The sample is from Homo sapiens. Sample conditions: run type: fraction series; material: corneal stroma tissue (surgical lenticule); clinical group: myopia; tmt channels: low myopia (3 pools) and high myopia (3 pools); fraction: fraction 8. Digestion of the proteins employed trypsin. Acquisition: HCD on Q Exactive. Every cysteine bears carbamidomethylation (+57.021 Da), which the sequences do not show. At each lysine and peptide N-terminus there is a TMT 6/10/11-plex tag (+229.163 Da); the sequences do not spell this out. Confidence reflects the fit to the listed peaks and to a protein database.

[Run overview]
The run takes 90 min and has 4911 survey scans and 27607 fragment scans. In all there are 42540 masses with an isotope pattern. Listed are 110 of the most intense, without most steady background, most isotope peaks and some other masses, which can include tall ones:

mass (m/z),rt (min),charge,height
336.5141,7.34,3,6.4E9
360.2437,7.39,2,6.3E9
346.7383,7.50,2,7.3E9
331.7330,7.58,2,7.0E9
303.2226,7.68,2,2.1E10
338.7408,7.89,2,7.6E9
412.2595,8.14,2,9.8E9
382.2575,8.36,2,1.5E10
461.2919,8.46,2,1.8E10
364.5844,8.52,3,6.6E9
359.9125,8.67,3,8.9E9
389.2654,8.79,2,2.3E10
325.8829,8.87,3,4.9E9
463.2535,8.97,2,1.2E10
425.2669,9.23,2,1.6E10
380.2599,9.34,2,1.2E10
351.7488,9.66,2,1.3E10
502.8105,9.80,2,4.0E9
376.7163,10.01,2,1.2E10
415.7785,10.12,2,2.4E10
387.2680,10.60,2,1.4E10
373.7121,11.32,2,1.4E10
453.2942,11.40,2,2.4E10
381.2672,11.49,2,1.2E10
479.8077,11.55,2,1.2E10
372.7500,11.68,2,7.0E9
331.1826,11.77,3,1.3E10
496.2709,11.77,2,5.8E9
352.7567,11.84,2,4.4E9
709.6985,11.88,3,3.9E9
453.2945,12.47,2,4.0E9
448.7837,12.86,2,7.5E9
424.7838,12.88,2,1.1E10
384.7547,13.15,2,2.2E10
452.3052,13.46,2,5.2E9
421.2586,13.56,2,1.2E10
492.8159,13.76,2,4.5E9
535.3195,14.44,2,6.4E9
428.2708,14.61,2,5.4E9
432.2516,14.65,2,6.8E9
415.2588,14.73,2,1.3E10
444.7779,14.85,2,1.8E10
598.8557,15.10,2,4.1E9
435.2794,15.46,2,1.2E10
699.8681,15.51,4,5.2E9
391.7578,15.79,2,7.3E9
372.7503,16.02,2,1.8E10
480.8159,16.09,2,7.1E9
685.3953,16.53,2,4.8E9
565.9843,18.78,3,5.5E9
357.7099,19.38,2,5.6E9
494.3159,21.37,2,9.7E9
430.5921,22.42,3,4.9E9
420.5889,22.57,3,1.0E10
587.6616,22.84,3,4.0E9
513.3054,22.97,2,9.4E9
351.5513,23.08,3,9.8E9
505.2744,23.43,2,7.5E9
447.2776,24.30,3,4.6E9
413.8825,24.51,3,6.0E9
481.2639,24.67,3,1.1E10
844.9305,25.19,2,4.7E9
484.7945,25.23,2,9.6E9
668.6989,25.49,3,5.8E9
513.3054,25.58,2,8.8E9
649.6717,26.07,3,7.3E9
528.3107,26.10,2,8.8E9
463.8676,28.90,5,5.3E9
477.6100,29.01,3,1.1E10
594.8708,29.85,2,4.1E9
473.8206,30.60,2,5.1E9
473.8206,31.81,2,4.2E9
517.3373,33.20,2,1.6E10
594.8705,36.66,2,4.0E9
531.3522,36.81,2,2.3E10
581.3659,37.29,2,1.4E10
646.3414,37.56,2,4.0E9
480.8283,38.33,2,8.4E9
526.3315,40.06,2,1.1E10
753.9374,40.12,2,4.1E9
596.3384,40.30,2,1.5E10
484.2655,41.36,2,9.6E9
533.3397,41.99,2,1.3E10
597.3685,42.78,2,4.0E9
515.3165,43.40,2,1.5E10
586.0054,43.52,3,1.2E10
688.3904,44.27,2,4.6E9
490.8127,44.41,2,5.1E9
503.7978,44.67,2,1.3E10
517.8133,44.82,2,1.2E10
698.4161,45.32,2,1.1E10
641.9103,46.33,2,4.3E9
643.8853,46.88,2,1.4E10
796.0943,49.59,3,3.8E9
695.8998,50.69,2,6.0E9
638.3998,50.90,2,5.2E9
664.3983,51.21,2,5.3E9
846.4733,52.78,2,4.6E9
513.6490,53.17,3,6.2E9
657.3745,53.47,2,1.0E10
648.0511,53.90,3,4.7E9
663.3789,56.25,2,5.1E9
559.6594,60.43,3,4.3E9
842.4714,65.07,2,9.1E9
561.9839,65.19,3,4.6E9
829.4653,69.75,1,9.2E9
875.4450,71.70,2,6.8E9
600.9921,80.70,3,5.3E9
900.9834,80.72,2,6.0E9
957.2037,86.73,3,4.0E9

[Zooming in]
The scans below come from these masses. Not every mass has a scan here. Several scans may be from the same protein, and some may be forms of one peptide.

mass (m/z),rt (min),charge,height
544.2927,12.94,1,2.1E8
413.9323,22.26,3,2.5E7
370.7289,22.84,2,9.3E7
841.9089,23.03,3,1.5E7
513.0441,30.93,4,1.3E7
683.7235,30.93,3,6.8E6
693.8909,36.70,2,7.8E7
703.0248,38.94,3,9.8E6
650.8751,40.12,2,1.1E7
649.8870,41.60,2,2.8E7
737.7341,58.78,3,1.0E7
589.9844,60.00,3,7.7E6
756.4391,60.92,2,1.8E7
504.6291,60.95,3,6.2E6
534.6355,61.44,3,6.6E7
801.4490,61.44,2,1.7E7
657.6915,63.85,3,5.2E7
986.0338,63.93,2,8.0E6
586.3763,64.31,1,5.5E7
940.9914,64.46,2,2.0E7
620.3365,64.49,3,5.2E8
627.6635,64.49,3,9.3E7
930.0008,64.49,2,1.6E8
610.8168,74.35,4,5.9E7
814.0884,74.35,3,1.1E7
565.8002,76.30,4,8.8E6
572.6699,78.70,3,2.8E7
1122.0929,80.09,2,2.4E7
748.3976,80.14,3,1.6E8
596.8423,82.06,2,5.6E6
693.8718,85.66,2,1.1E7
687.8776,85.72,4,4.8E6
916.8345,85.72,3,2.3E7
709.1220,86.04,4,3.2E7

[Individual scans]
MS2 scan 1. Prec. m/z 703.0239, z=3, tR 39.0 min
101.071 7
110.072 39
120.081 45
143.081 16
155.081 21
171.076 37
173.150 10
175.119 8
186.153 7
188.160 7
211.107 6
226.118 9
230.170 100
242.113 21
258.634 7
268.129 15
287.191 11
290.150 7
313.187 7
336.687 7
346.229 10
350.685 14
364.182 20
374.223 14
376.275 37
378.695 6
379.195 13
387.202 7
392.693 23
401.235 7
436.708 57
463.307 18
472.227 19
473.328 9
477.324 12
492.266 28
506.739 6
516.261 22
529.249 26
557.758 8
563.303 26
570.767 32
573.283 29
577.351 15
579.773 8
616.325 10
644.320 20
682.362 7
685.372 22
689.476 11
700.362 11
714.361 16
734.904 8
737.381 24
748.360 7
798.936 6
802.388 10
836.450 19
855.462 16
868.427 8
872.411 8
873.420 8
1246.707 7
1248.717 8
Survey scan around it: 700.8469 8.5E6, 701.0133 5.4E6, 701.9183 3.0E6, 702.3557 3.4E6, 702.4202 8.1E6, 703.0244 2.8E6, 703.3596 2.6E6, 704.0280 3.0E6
Leading candidate: FN[Deamidated]AHGDANTIVCNSK
Certainty: 0.98
Fragment ions:
110.072,Imm-H
120.081,Imm-F
230.170,intact tag
350.685,b4++
376.275,y1
379.195,b5++
436.708,b6++
463.307,y2
472.227,b7++
492.266,b2
529.249,b8++
563.303,b3
570.767,b9-H2O++
577.351,y3
579.773,b9++
700.362,b4
737.381,y4
836.450,y5
872.411,b6
873.420,b6 isotope

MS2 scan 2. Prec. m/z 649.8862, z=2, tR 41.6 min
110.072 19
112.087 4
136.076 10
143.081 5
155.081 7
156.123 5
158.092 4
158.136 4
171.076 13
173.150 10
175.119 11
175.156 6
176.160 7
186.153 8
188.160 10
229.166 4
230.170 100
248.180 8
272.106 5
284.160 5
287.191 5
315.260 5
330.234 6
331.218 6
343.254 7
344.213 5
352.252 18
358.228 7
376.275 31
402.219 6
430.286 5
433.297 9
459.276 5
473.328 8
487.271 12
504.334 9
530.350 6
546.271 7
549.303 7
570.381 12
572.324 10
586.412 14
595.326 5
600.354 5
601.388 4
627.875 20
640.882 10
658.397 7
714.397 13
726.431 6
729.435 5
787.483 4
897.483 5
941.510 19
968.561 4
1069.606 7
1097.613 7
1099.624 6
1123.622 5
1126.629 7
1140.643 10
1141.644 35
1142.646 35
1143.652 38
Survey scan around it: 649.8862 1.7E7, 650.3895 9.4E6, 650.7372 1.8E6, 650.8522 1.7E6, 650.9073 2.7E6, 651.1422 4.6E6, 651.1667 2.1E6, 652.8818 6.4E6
Leading candidate: unassigned

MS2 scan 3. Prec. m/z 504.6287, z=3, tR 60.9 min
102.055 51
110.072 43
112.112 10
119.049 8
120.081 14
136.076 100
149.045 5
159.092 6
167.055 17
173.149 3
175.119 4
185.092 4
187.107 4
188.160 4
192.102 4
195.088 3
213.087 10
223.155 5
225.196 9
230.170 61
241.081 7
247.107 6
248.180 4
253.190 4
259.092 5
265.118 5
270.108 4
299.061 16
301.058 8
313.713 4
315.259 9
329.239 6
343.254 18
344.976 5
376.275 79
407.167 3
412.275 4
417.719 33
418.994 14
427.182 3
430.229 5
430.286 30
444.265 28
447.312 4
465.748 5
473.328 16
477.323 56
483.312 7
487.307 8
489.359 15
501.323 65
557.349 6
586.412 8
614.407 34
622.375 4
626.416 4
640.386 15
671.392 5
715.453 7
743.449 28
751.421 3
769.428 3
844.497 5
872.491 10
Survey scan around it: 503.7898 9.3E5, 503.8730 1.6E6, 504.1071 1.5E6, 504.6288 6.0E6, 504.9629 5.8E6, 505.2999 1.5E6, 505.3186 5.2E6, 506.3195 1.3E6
Leading candidate: LSALEEYTK
Certainty: 0.99
Fragment ions:
102.055,Imm-E
136.076,Imm-Y
230.170,intact tag
241.081,internal EE-H2O
247.107,internal YT-H2O
259.092,internal EE
265.118,internal YT
315.259,a1
343.254,b1
376.275,y1
412.275,b2-H2O
430.286,b2
473.328,a3
477.323,y2
483.312,b3-H2O
501.323,b3
586.412,a4
614.407,b4
622.375,y3-H2O
640.386,y3
715.453,a5
743.449,b5
751.421,y4-H2O
769.428,y4
844.497,a6
872.491,b6

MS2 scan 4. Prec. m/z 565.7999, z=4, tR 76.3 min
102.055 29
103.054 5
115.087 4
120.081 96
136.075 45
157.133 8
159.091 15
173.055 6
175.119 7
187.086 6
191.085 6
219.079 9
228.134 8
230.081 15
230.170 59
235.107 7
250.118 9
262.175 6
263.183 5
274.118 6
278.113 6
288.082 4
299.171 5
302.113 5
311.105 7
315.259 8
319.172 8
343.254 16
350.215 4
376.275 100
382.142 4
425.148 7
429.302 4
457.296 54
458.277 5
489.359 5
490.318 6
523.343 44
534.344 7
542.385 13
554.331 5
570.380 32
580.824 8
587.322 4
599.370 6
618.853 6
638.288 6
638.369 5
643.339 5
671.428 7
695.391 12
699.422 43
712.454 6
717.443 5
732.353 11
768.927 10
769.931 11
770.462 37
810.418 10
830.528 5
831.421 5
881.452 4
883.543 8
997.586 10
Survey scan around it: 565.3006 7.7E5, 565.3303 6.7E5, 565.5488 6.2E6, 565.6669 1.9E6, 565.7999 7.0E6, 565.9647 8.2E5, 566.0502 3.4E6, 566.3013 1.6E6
Leading candidate: LNLEAINYM[Oxidation]AADGDFK via the M+1 peak
Certainty: 0.99
Fragment ions:
102.055,Imm-E
120.081,Imm-F
136.075,Imm-Y
173.055,internal DG
191.085,internal M[Oxidation]A-CO
219.079,internal M[Oxidation]A
228.134,internal NL
230.170,intact tag
250.118,internal NY-CO
262.175,y2++
278.113,internal NY
288.082,internal DGD
299.171,internal AIN
311.105,internal YM[Oxidation]
315.259,a1
343.254,b1
376.275,y1
382.142,internal YM[Oxidation]A
425.148,internal NYM[Oxidation]
429.302,a2
457.296,b2
523.343,y2
542.385,a3
570.380,b3
638.369,y3
671.428,a4
695.391,y4
699.422,b4
770.462,b5
810.418,y5
881.452,y6
883.543,b6
997.586,b7

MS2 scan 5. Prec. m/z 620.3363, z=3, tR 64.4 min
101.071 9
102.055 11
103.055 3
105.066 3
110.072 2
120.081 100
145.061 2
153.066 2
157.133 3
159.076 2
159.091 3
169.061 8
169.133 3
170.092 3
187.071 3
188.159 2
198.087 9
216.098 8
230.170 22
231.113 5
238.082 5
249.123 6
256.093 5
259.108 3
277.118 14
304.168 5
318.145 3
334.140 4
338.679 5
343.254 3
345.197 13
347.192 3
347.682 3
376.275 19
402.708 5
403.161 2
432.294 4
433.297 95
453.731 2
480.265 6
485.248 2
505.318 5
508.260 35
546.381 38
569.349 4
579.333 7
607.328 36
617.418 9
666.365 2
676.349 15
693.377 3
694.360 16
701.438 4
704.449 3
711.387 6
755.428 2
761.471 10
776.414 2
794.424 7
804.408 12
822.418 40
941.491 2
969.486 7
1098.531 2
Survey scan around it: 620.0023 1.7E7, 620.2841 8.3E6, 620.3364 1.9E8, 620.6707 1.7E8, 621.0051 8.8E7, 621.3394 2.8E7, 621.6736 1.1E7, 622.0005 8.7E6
Leading candidate: DYVSQFEGSALGK
Certainty: 0.99
Fragment ions:
101.071,Imm-Q
102.055,Imm-E
120.081,Imm-F
145.061,internal GS
159.076,internal SA
169.061,internal EG-H2O
187.071,internal EG
198.087,internal SQ-H2O
216.098,internal SQ
230.170,intact tag
249.123,internal FE-CO
259.108,internal FE-H2O
277.118,internal FE
334.140,internal FEG
345.197,b1
376.275,y1
433.297,y2
480.265,a2
508.260,b2
546.381,y3
579.333,a3
607.328,b3
617.418,y4
666.365,a4
676.349,b4-H2O
694.360,b4
704.449,y5
761.471,y6
794.424,a5
804.408,b5-H2O
822.418,b5
941.491,a6
969.486,b6
1098.531,b7

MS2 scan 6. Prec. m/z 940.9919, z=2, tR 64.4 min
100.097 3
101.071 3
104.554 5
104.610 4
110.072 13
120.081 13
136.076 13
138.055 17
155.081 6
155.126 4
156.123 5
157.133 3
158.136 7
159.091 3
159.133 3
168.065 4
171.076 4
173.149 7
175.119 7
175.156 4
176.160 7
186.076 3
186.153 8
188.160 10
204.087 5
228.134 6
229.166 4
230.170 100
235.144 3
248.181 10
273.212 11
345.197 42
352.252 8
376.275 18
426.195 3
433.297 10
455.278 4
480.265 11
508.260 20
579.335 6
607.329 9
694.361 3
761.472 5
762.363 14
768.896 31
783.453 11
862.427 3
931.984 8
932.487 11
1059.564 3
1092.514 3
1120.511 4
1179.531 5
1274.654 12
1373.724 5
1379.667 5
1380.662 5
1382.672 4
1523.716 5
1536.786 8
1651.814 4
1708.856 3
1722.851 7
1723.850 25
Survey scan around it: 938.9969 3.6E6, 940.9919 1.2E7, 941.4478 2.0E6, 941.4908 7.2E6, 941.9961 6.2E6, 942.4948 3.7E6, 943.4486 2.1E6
Against scan 5, the neutral mass is about 21.98 Da heavier. Recurring here: that scan's b1, b2, b3, b4, y1, y2 and y6. Moved by the same mass: scan 5's b7 to 1120.511.
Leading candidate: DYVSQFEGSALGK and a sodium ion in place of a proton (+21.982 Da), position not fixed by the fragments
Certainty: 0.90
Fragment ions:
101.071,Imm-Q
120.081,Imm-F
136.076,Imm-Y
230.170,intact tag
345.197,b1
376.275,y1
433.297,y2
480.265,a2
508.260,b2
579.335,a3
607.329,b3
694.361,b4
761.472,y6
768.896,y12++
931.984,parent-H2O++
932.487,parent-NH3++
1059.564,y8
1092.514,a7
1120.511,b7
1274.654,y10
1373.724,y11
1536.786,y12

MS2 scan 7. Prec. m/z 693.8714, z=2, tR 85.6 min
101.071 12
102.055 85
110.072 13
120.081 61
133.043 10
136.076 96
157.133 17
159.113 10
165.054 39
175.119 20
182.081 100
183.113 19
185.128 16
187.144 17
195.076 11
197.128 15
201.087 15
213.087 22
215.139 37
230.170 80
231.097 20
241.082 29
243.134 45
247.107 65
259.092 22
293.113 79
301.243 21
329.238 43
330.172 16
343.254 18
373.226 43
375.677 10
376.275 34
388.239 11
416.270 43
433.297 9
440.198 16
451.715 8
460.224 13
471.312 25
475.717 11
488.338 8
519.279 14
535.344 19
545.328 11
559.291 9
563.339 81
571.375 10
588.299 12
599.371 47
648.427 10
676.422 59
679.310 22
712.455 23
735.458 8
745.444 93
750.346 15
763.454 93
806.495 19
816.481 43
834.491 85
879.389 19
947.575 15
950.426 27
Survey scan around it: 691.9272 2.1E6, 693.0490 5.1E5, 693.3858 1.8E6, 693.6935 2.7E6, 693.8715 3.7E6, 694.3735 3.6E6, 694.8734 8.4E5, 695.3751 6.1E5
Leading candidate: VSFLSALEEY
Certainty: 0.99
Fragment ions:
102.055,Imm-E
120.081,Imm-F
136.076,Imm-Y
157.133,internal AL-CO
182.081,y1
185.128,internal AL
215.139,internal LE-CO
230.170,intact tag
231.097,internal EE-CO
241.082,internal EE-H2O
243.134,internal LE
259.092,internal EE
293.113,y2-H2O
301.243,a1
329.238,b1
416.270,b2
535.344,a3
545.328,b3-H2O
563.339,b3
648.427,a4
676.422,b4
735.458,a5
745.444,b5-H2O
763.454,b5
806.495,a6
816.481,b6-H2O
834.491,b6
947.575,b7

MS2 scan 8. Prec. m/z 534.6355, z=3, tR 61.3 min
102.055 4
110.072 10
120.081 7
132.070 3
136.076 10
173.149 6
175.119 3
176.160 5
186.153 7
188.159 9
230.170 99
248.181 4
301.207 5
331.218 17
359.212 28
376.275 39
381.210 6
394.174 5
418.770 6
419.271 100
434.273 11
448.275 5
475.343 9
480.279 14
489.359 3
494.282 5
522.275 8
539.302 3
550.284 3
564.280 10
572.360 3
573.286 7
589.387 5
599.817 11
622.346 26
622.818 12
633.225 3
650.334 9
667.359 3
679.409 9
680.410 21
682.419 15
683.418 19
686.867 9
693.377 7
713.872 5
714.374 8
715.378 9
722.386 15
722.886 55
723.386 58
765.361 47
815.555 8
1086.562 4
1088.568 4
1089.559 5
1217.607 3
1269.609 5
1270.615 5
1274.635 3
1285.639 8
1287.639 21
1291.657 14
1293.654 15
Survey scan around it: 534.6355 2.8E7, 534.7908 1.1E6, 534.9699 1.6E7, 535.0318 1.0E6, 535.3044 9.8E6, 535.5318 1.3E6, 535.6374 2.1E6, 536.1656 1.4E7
Leading candidate: EYQDLLNVK and a sodium ion in place of a proton (+21.982 Da), position not fixed by the fragments
Certainty: 0.90
Fragment ions:
102.055,Imm-E
136.076,Imm-Y
230.170,intact tag
331.218,a1
359.212,b1
376.275,y1
475.343,y2
494.282,a2
522.275,b2
572.360,y3-NH3
589.387,y3
622.346,y8++
650.334,b3
815.555,y5

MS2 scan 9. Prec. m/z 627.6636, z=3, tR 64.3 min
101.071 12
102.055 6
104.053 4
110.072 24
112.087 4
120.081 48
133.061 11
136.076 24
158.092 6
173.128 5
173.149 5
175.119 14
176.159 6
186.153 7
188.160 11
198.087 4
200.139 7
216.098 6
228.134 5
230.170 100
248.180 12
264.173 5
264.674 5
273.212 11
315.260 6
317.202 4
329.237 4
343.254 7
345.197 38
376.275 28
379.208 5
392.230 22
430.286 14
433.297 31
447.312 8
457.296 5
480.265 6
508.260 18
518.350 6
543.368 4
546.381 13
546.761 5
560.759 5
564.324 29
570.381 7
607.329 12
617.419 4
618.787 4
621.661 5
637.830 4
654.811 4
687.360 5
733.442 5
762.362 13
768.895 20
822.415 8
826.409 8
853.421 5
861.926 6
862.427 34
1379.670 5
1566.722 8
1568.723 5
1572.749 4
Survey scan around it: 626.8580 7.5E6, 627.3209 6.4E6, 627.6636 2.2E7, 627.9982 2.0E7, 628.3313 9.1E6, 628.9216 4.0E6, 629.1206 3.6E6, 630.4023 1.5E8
Same neutral mass as scan 6, in a different charge state and at about the same time. Shared peaks include that scan's b1, b2, b3, y1, y2 and y12++.
Leading candidate: DYVSQFEGSALGK, carrying a sodium ion in place of a proton (+21.982 Da) at an undetermined site
Certainty: 0.90
Fragment ions:
101.071,Imm-Q
120.081,Imm-F
136.076,Imm-Y
198.087,internal GSA-H2O
216.098,internal GSA
230.170,intact tag
317.202,a1
345.197,b1
376.275,y1
433.297,y2
480.265,a2
508.260,b2
546.381,y3
607.329,b3
617.419,y4
621.661,parent-H2O+++
637.830,y10++
687.360,y11++
768.895,y12++
822.415,b5

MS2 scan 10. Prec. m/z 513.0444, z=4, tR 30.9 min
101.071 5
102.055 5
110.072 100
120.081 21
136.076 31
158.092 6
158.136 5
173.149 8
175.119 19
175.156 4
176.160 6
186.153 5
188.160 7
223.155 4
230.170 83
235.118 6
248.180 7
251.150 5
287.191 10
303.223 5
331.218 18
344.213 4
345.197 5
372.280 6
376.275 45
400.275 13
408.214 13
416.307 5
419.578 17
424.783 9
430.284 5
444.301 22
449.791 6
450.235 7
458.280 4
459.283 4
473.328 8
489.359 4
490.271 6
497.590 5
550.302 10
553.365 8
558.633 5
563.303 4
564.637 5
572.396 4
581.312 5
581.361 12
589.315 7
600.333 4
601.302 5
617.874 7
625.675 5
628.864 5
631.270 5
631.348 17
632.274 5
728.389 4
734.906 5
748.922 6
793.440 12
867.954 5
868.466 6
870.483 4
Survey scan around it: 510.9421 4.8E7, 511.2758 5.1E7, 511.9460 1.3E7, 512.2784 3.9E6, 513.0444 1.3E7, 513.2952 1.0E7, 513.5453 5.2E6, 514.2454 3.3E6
Leading candidate: TLHPDLGTDKDK plus a sodium ion in place of a proton (+21.982 Da), site not determined
Certainty: 0.90
Fragment ions:
110.072,Imm-H
230.170,intact tag
303.223,a1
331.218,b1
376.275,y1
408.214,b5++
416.307,a2
424.783,y3++
444.301,b2
490.271,y9+++
553.365,a3
558.633,b11+++
581.361,b3
601.302,b9++
617.874,y7++
734.906,y9++

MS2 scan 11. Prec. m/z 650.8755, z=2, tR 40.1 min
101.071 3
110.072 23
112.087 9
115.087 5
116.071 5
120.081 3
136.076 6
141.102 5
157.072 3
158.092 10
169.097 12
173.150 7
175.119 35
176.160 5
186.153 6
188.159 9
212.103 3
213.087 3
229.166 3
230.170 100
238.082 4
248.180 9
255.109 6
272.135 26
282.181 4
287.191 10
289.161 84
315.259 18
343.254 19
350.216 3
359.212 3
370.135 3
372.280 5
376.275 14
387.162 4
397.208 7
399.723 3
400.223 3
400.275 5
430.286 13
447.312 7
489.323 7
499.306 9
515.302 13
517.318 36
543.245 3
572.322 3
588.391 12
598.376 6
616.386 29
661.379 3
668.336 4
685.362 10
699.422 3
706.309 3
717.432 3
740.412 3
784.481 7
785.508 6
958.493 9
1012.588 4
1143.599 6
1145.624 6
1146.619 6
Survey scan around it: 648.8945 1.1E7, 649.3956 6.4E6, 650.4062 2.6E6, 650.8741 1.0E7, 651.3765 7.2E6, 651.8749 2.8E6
Leading candidate: ISSVPAIN[Deamidated]NR
Certainty: 0.99
Fragment ions:
112.087,Imm-R-NH3
141.102,internal PA-CO
158.092,y1-NH3
169.097,internal PA
175.119,y1
230.170,intact tag
272.135,y2-NH3
282.181,internal PAI
289.161,y2
315.259,a1
343.254,b1
387.162,y3-NH3
397.208,internal PAIN[Deamidated]
430.286,b2
489.323,a3
499.306,b3-H2O
517.318,b3
588.391,a4
598.376,b4-H2O
616.386,b4
668.336,y6-NH3
685.362,y6
784.481,b6
958.493,y9
1012.588,b8

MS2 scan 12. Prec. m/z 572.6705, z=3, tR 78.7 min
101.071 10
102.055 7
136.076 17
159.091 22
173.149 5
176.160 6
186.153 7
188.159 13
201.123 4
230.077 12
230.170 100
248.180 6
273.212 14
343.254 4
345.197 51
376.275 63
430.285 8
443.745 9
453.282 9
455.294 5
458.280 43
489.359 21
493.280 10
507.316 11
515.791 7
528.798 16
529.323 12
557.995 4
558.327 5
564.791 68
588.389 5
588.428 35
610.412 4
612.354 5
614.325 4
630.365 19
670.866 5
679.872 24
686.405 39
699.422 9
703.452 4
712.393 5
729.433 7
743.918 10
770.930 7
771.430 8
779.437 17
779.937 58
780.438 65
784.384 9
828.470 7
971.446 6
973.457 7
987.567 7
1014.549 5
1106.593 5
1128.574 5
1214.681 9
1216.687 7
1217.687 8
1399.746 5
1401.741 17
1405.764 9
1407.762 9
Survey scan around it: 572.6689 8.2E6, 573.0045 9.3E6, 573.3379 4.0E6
Leading candidate: DLATVYVDVLK plus a sodium ion in place of a proton (+21.982 Da), site not determined
Certainty: 0.90
Fragment ions:
136.076,Imm-Y
230.170,intact tag
345.197,b1
376.275,y1
430.285,a2
458.280,b2
489.359,y2
529.323,b3
588.428,y3
612.354,b4-H2O
630.365,b4
686.405,y10++
729.433,b5
987.567,y6
1128.574,b8

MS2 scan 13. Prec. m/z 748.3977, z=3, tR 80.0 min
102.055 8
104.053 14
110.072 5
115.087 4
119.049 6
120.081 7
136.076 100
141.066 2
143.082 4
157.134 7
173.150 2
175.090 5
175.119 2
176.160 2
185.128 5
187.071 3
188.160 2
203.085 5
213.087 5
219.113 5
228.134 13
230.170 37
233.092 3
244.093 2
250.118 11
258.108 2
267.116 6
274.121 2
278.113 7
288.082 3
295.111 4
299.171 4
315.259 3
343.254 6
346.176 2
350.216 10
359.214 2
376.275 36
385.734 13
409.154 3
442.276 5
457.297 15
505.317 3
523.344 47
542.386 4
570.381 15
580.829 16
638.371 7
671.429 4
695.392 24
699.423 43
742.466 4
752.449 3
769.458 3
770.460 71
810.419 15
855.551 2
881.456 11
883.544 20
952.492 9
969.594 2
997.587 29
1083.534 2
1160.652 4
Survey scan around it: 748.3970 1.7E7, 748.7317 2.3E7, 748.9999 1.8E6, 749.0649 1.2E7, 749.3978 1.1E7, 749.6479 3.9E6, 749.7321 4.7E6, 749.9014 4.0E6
Leading candidate: LNLEAINYMAADGDFK
Certainty: 0.99
Fragment ions:
102.055,Imm-E
104.053,Imm-M
115.087,internal AA-CO
120.081,Imm-F
136.076,Imm-Y
143.082,internal AA
157.134,internal AI-CO
175.090,internal MA-CO
185.128,internal AI
187.071,internal AD
203.085,internal MA
228.134,internal NL
230.170,intact tag
244.093,internal ADG
250.118,internal NY-CO
258.108,internal AAD
267.116,internal YM-CO
274.121,internal MAA
278.113,internal NY
288.082,internal DGD
295.111,internal YM
299.171,internal AIN
315.259,a1
343.254,b1
376.275,y1
409.154,internal NYM
457.297,b2
523.344,y2
542.386,a3
570.381,b3
638.371,y3
671.429,a4
695.392,y4
699.423,b4
742.466,a5
752.449,b5-H2O
770.460,b5
810.419,y5
855.551,a6
881.456,y6
883.544,b6
952.492,y7
969.594,a7
997.587,b7
1083.534,y8
1160.652,b8

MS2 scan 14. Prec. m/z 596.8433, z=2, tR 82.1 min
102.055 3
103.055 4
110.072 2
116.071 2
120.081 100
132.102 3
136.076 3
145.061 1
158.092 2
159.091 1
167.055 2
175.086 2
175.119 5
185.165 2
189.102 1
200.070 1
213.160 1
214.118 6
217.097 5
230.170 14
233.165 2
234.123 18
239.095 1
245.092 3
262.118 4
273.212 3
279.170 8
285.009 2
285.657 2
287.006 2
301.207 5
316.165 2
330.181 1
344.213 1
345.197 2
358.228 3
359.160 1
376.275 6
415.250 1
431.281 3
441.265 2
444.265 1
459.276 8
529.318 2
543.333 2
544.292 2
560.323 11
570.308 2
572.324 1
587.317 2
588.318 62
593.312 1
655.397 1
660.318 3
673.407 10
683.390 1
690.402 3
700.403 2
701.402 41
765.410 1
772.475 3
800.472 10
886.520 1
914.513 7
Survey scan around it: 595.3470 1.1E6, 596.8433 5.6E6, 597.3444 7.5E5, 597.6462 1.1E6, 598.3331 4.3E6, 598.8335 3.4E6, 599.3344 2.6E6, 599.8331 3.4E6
Leading candidate: AGTELVNFL
Certainty: 0.99
Fragment ions:
102.055,Imm-E
120.081,Imm-F
132.102,y1
185.165,internal LV-CO
213.160,internal LV
214.118,internal VN
230.170,intact tag
234.123,internal NF-CO
262.118,internal NF
273.212,a1
279.170,y2
301.207,b1
358.228,b2
431.281,a3
441.265,b3-H2O
459.276,b3
560.323,a4
570.308,b4-H2O
588.318,b4
673.407,a5
683.390,b5-H2O
701.402,b5
772.475,a6
800.472,b6
886.520,a7
914.513,b7

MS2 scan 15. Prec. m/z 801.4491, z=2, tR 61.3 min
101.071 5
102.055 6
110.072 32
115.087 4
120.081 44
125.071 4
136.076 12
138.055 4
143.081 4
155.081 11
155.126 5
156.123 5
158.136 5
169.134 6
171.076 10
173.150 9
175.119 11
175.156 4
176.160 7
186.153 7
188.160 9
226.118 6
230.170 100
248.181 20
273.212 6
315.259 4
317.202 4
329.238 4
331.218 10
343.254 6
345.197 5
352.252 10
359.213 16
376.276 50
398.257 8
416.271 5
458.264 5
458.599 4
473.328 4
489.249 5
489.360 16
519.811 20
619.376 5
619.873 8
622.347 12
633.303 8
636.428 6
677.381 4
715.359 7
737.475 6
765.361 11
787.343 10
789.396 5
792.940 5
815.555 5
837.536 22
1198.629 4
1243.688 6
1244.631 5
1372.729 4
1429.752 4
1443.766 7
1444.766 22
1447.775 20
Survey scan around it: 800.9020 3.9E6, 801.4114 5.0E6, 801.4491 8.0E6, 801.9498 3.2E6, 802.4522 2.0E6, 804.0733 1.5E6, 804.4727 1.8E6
Leading candidate: unassigned

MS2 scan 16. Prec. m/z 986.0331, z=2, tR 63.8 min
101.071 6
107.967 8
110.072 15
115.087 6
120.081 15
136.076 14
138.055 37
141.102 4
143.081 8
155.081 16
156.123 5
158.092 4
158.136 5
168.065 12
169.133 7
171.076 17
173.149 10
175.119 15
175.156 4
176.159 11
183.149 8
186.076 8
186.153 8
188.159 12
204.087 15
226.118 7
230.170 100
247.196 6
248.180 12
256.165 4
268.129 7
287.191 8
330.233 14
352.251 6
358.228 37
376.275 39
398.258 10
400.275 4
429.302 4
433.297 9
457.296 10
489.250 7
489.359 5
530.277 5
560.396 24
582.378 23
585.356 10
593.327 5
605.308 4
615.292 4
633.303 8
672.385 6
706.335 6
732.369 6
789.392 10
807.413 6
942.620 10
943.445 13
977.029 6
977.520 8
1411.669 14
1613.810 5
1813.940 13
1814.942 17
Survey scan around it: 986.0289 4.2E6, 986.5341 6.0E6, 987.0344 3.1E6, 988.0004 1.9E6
Leading candidate: QVQSLTCEVDALK with a sodium ion in place of a proton (+21.982 Da); the site is not settled
Certainty: 0.90
Fragment ions:
101.071,Imm-Q
230.170,intact tag
330.233,a1
358.228,b1
376.275,y1
429.302,a2
457.296,b2
489.359,y2
560.396,y3
585.356,b3
672.385,b4
977.029,parent-H2O++
977.520,parent-NH3++
1411.669,b10

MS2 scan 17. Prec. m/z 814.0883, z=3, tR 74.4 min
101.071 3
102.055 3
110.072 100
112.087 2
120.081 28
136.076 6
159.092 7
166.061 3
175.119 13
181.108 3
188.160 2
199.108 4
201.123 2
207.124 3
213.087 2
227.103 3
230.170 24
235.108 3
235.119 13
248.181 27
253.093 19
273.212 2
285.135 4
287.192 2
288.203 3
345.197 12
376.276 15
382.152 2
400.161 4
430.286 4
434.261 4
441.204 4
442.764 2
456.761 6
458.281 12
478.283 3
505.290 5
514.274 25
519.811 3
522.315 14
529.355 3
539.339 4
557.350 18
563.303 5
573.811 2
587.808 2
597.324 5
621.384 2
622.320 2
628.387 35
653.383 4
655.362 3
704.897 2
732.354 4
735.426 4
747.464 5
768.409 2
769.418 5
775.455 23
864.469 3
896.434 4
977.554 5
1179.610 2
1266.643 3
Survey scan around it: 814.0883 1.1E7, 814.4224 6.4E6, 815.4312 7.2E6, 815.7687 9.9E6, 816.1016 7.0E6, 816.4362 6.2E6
Leading candidate: DLVAFHDFSSDLENVPHLR
Certainty: 0.99
Fragment ions:
102.055,Imm-E
110.072,Imm-H
112.087,Imm-R-NH3
120.081,Imm-F
175.119,y1
207.124,internal PH-CO
230.170,intact tag
235.108,internal FS
235.119,internal PH
253.093,internal HD
285.135,internal FH
288.203,y2
345.197,b1
400.161,internal FHD
430.286,a2
456.761,b6++
458.281,b2
505.290,y4-NH3
514.274,b7++
522.315,y4
529.355,a3
539.339,b3-H2O
557.350,b3
587.808,b8++
621.384,y5
622.320,b9-H2O++
628.387,b4
732.354,b11++
735.426,y6
747.464,a5
775.455,b5
864.469,y7
977.554,y8
1179.610,y10
1266.643,y11

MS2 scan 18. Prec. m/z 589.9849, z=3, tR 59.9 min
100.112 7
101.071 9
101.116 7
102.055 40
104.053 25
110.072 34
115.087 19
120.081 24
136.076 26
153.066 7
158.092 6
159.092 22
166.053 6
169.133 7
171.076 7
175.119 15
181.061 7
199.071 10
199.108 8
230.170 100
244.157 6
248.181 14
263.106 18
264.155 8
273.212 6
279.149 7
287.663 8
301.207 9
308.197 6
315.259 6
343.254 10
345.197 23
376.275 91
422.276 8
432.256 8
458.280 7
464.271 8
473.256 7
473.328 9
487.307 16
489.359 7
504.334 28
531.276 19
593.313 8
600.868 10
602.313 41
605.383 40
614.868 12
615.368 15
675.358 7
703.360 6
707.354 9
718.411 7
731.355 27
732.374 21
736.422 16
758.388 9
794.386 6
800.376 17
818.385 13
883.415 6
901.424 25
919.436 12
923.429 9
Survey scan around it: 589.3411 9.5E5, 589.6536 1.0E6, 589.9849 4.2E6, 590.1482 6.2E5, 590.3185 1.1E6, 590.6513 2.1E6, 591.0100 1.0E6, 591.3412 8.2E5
Leading candidate: DWAESTLMTQK
Certainty: 0.99
Fragment ions:
101.071,Imm-Q
102.055,Imm-E
104.053,Imm-M
159.092,Imm-W
230.170,intact tag
244.157,y2-NH3++
345.197,b1
376.275,y1
487.307,y2-NH3
504.334,y2
531.276,b2
602.313,b3
605.383,y3
703.360,a4
718.411,y4-H2O
731.355,b4
736.422,y4
800.376,b5-H2O
818.385,b5
901.424,b6-H2O
919.436,b6

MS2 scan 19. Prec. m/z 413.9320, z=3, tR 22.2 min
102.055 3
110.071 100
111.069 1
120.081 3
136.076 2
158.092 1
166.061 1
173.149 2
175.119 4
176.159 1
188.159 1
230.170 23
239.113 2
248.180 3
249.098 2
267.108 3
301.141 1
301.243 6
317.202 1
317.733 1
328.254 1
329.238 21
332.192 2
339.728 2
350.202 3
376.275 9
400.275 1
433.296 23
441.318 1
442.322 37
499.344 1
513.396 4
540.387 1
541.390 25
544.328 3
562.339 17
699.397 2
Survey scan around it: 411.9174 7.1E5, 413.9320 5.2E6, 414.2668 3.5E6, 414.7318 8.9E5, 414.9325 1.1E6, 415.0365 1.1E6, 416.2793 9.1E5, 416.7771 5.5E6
Leading candidate: VLVHEGK
Certainty: 0.99
Fragment ions:
102.055,Imm-E
110.071,Imm-H
230.170,intact tag
239.113,internal HE-CO
249.098,internal HE-H2O
267.108,internal HE
301.243,a1
329.238,b1
339.728,b4++
350.202,y4++
376.275,y1
433.296,y2
442.322,b2
513.396,a3
541.390,b3
544.328,y3-H2O
562.339,y3
699.397,y4

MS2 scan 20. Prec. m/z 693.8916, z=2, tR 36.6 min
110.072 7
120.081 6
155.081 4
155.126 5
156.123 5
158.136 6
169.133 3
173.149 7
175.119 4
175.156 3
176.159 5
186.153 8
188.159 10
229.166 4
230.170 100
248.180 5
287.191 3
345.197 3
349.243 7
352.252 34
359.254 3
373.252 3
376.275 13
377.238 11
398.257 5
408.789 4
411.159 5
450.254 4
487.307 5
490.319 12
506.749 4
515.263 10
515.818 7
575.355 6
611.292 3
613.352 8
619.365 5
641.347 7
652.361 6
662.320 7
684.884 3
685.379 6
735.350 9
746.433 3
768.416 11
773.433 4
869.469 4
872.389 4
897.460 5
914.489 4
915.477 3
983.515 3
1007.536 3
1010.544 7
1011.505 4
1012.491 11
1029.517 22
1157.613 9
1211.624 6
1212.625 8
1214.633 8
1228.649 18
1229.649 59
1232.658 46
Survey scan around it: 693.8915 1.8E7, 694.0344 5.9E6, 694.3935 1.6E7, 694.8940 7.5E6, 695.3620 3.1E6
Leading candidate: FLEQQNK with a sodium ion in place of a proton (+21.982 Da); the site is not settled
Certainty: 0.45
Fragment ions:
120.081,Imm-F
230.170,intact tag
349.243,a1
359.254,y1-NH3
376.275,y1
377.238,b1
490.319,b2
613.352,a3
641.347,b3
684.884,parent-H2O++
685.379,parent-NH3++
746.433,y4
869.469,a5
897.460,b5
983.515,a6
1010.544,y6
1011.505,b6

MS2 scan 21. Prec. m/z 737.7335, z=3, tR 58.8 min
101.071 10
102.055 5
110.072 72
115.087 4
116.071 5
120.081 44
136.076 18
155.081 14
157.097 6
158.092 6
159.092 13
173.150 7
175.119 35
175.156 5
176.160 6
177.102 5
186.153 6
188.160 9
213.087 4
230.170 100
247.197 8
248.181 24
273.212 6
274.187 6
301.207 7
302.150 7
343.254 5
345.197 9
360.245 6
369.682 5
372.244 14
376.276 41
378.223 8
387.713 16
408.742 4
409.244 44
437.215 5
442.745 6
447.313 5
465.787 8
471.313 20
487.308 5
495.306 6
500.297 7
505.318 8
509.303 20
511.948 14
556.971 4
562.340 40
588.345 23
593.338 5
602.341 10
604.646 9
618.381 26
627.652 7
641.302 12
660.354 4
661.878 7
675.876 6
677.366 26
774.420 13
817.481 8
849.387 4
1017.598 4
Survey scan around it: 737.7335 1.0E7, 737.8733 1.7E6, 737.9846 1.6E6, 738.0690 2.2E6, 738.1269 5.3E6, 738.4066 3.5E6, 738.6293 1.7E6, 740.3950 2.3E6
Leading candidate: DKDISWFSPN[Deamidated]GEK
Certainty: 0.99
Fragment ions:
102.055,Imm-E
120.081,Imm-F
159.092,Imm-W
230.170,intact tag
345.197,b1
376.276,y1
387.713,y5++
409.244,b3++
465.787,b4++
487.308,y2-H2O
500.297,b5-H2O++
505.318,y2
509.303,b5++
562.340,y3
593.338,b6-H2O++
602.341,b6++
675.876,b7++
677.366,y4
774.420,y5
817.481,b3
1017.598,b5

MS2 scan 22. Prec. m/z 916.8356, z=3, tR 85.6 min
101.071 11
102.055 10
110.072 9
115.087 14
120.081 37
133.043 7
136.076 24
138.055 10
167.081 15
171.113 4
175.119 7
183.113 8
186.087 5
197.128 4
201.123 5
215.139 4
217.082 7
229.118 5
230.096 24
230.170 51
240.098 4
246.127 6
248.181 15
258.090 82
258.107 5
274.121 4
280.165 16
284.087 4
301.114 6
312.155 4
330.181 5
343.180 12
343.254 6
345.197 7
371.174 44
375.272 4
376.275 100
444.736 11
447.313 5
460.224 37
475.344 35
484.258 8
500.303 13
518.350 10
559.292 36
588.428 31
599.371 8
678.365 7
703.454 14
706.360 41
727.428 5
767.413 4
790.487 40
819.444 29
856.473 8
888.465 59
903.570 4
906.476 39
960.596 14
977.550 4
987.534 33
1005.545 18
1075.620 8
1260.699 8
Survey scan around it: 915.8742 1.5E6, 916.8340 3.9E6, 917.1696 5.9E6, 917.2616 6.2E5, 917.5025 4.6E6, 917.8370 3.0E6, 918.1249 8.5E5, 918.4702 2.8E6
Leading candidate: DDVFLSVPCILGQN[Deamidated]GISDLVK
Certainty: 0.98
Fragment ions:
101.071,Imm-Q
120.081,Imm-F
133.043,Imm-C(cam)
171.113,internal LG
183.113,internal LS-H2O
186.087,internal GQ
197.128,internal VP
201.123,internal LS
229.118,internal DL
230.096,internal PC-CO
230.170,intact tag
246.127,internal CI-CO
258.090,internal PC
274.121,internal CI
301.114,internal GQN[Deamidated]
345.197,b1
371.174,internal PCI
376.275,y1
460.224,b2
475.344,y2
484.258,internal PCIL
559.292,b3
588.428,y3
678.365,a4
703.454,y4
706.360,b4
790.487,y5
819.444,b5
888.465,b6-H2O
903.570,y6
906.476,b6
960.596,y7
977.550,a7
987.534,b7-H2O
1005.545,b7
1075.620,y8
1260.699,y10

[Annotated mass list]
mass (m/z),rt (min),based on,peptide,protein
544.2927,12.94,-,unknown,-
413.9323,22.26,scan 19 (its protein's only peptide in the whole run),VLVHEGK,THBS2 (rests on one peptide)
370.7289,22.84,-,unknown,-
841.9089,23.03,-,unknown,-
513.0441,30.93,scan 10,TLHPDLGTDKDK + a sodium ion in place of a proton (+21.982 Da) (site open),LDHA
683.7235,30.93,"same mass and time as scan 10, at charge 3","TLHPDLGTDKDK plus a sodium ion in place of a proton (+21.982 Da), site not determined",LDHA
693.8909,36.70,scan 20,FLEQQNK with a sodium ion in place of a proton (+21.982 Da) (unlocalised) (only a guess),"VIM (or a close relative), if the peptide is right"
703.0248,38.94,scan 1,FN[Deamidated]AHGDANTIVCNSK,LGALS1
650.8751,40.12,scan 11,ISSVPAIN[Deamidated]NR,PRELP
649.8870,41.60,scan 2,unknown,-
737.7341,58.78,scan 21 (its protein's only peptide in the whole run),DKDISWFSPN[Deamidated]GEK,NCAM1 (rests on one peptide)
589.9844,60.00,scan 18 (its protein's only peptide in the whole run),DWAESTLMTQK,F10 (rests on one peptide)
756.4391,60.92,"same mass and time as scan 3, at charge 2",LSALEEYTK,APOA1
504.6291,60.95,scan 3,LSALEEYTK,APOA1
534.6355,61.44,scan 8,EYQDLLNVK with a sodium ion in place of a proton (+21.982 Da); the site is not settled,VIM (or a close relative)
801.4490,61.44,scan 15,unknown,-
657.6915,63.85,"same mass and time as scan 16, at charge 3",QVQSLTCEVDALK + a sodium ion in place of a proton (+21.982 Da) (site open),VIM
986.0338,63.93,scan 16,"QVQSLTCEVDALK plus a sodium ion in place of a proton (+21.982 Da), site not determined",VIM
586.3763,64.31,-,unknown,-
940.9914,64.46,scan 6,"DYVSQFEGSALGK plus a sodium ion in place of a proton (+21.982 Da), site not determined",APOA1
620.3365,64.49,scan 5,DYVSQFEGSALGK,APOA1
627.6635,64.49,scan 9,DYVSQFEGSALGK with a sodium ion in place of a proton (+21.982 Da) (unlocalised),APOA1
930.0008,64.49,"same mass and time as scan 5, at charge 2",DYVSQFEGSALGK,APOA1
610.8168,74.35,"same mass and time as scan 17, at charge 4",DLVAFHDFSSDLENVPHLR,PRELP
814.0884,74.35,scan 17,DLVAFHDFSSDLENVPHLR,PRELP
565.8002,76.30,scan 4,LNLEAINYM[Oxidation]AADGDFK via the M+1 peak,LGALS1
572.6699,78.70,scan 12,"DLATVYVDVLK and a sodium ion in place of a proton (+21.982 Da), position not fixed by the fragments",APOA1
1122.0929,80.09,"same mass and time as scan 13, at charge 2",LNLEAINYMAADGDFK,LGALS1
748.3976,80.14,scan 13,LNLEAINYMAADGDFK,LGALS1
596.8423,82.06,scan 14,AGTELVNFL,APOA2
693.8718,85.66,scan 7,VSFLSALEEY,APOA1
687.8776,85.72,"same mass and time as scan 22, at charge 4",DDVFLSVPCILGQN[Deamidated]GISDLVK,LDHA
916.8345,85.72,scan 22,DDVFLSVPCILGQN[Deamidated]GISDLVK,LDHA
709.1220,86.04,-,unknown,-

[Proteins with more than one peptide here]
- Scans 1, 4 and 13: 2 peptides of Galectin-1 (LGALS1, P09382). These scans cover residues 50-64 and 113-128 of its 135 residues.
- Scans 3, 5, 6, 7, 9 and 12: 4 peptides of Apolipoprotein A-I (APOA1, P02647). These scans cover residues 37-47, 52-64 and 251-262 of its 267 residues.
- Scans 8 and 16: 2 peptides of Vimentin (VIM, P08670). These scans cover residues 322-334 and 382-390 of its 466 residues. 1 of the peptides could also come from a close relative. Scan 20 may belong here too.
- Scans 10 and 22: 2 peptides of L-lactate dehydrogenase A chain (LDHA, P00338). These scans cover residues 213-224 and 285-305 of its 332 residues.
- Scans 11 and 17: 2 peptides of Prolargin (PRELP, P51888). These scans cover residues 303-312 and 335-353 of its 382 residues.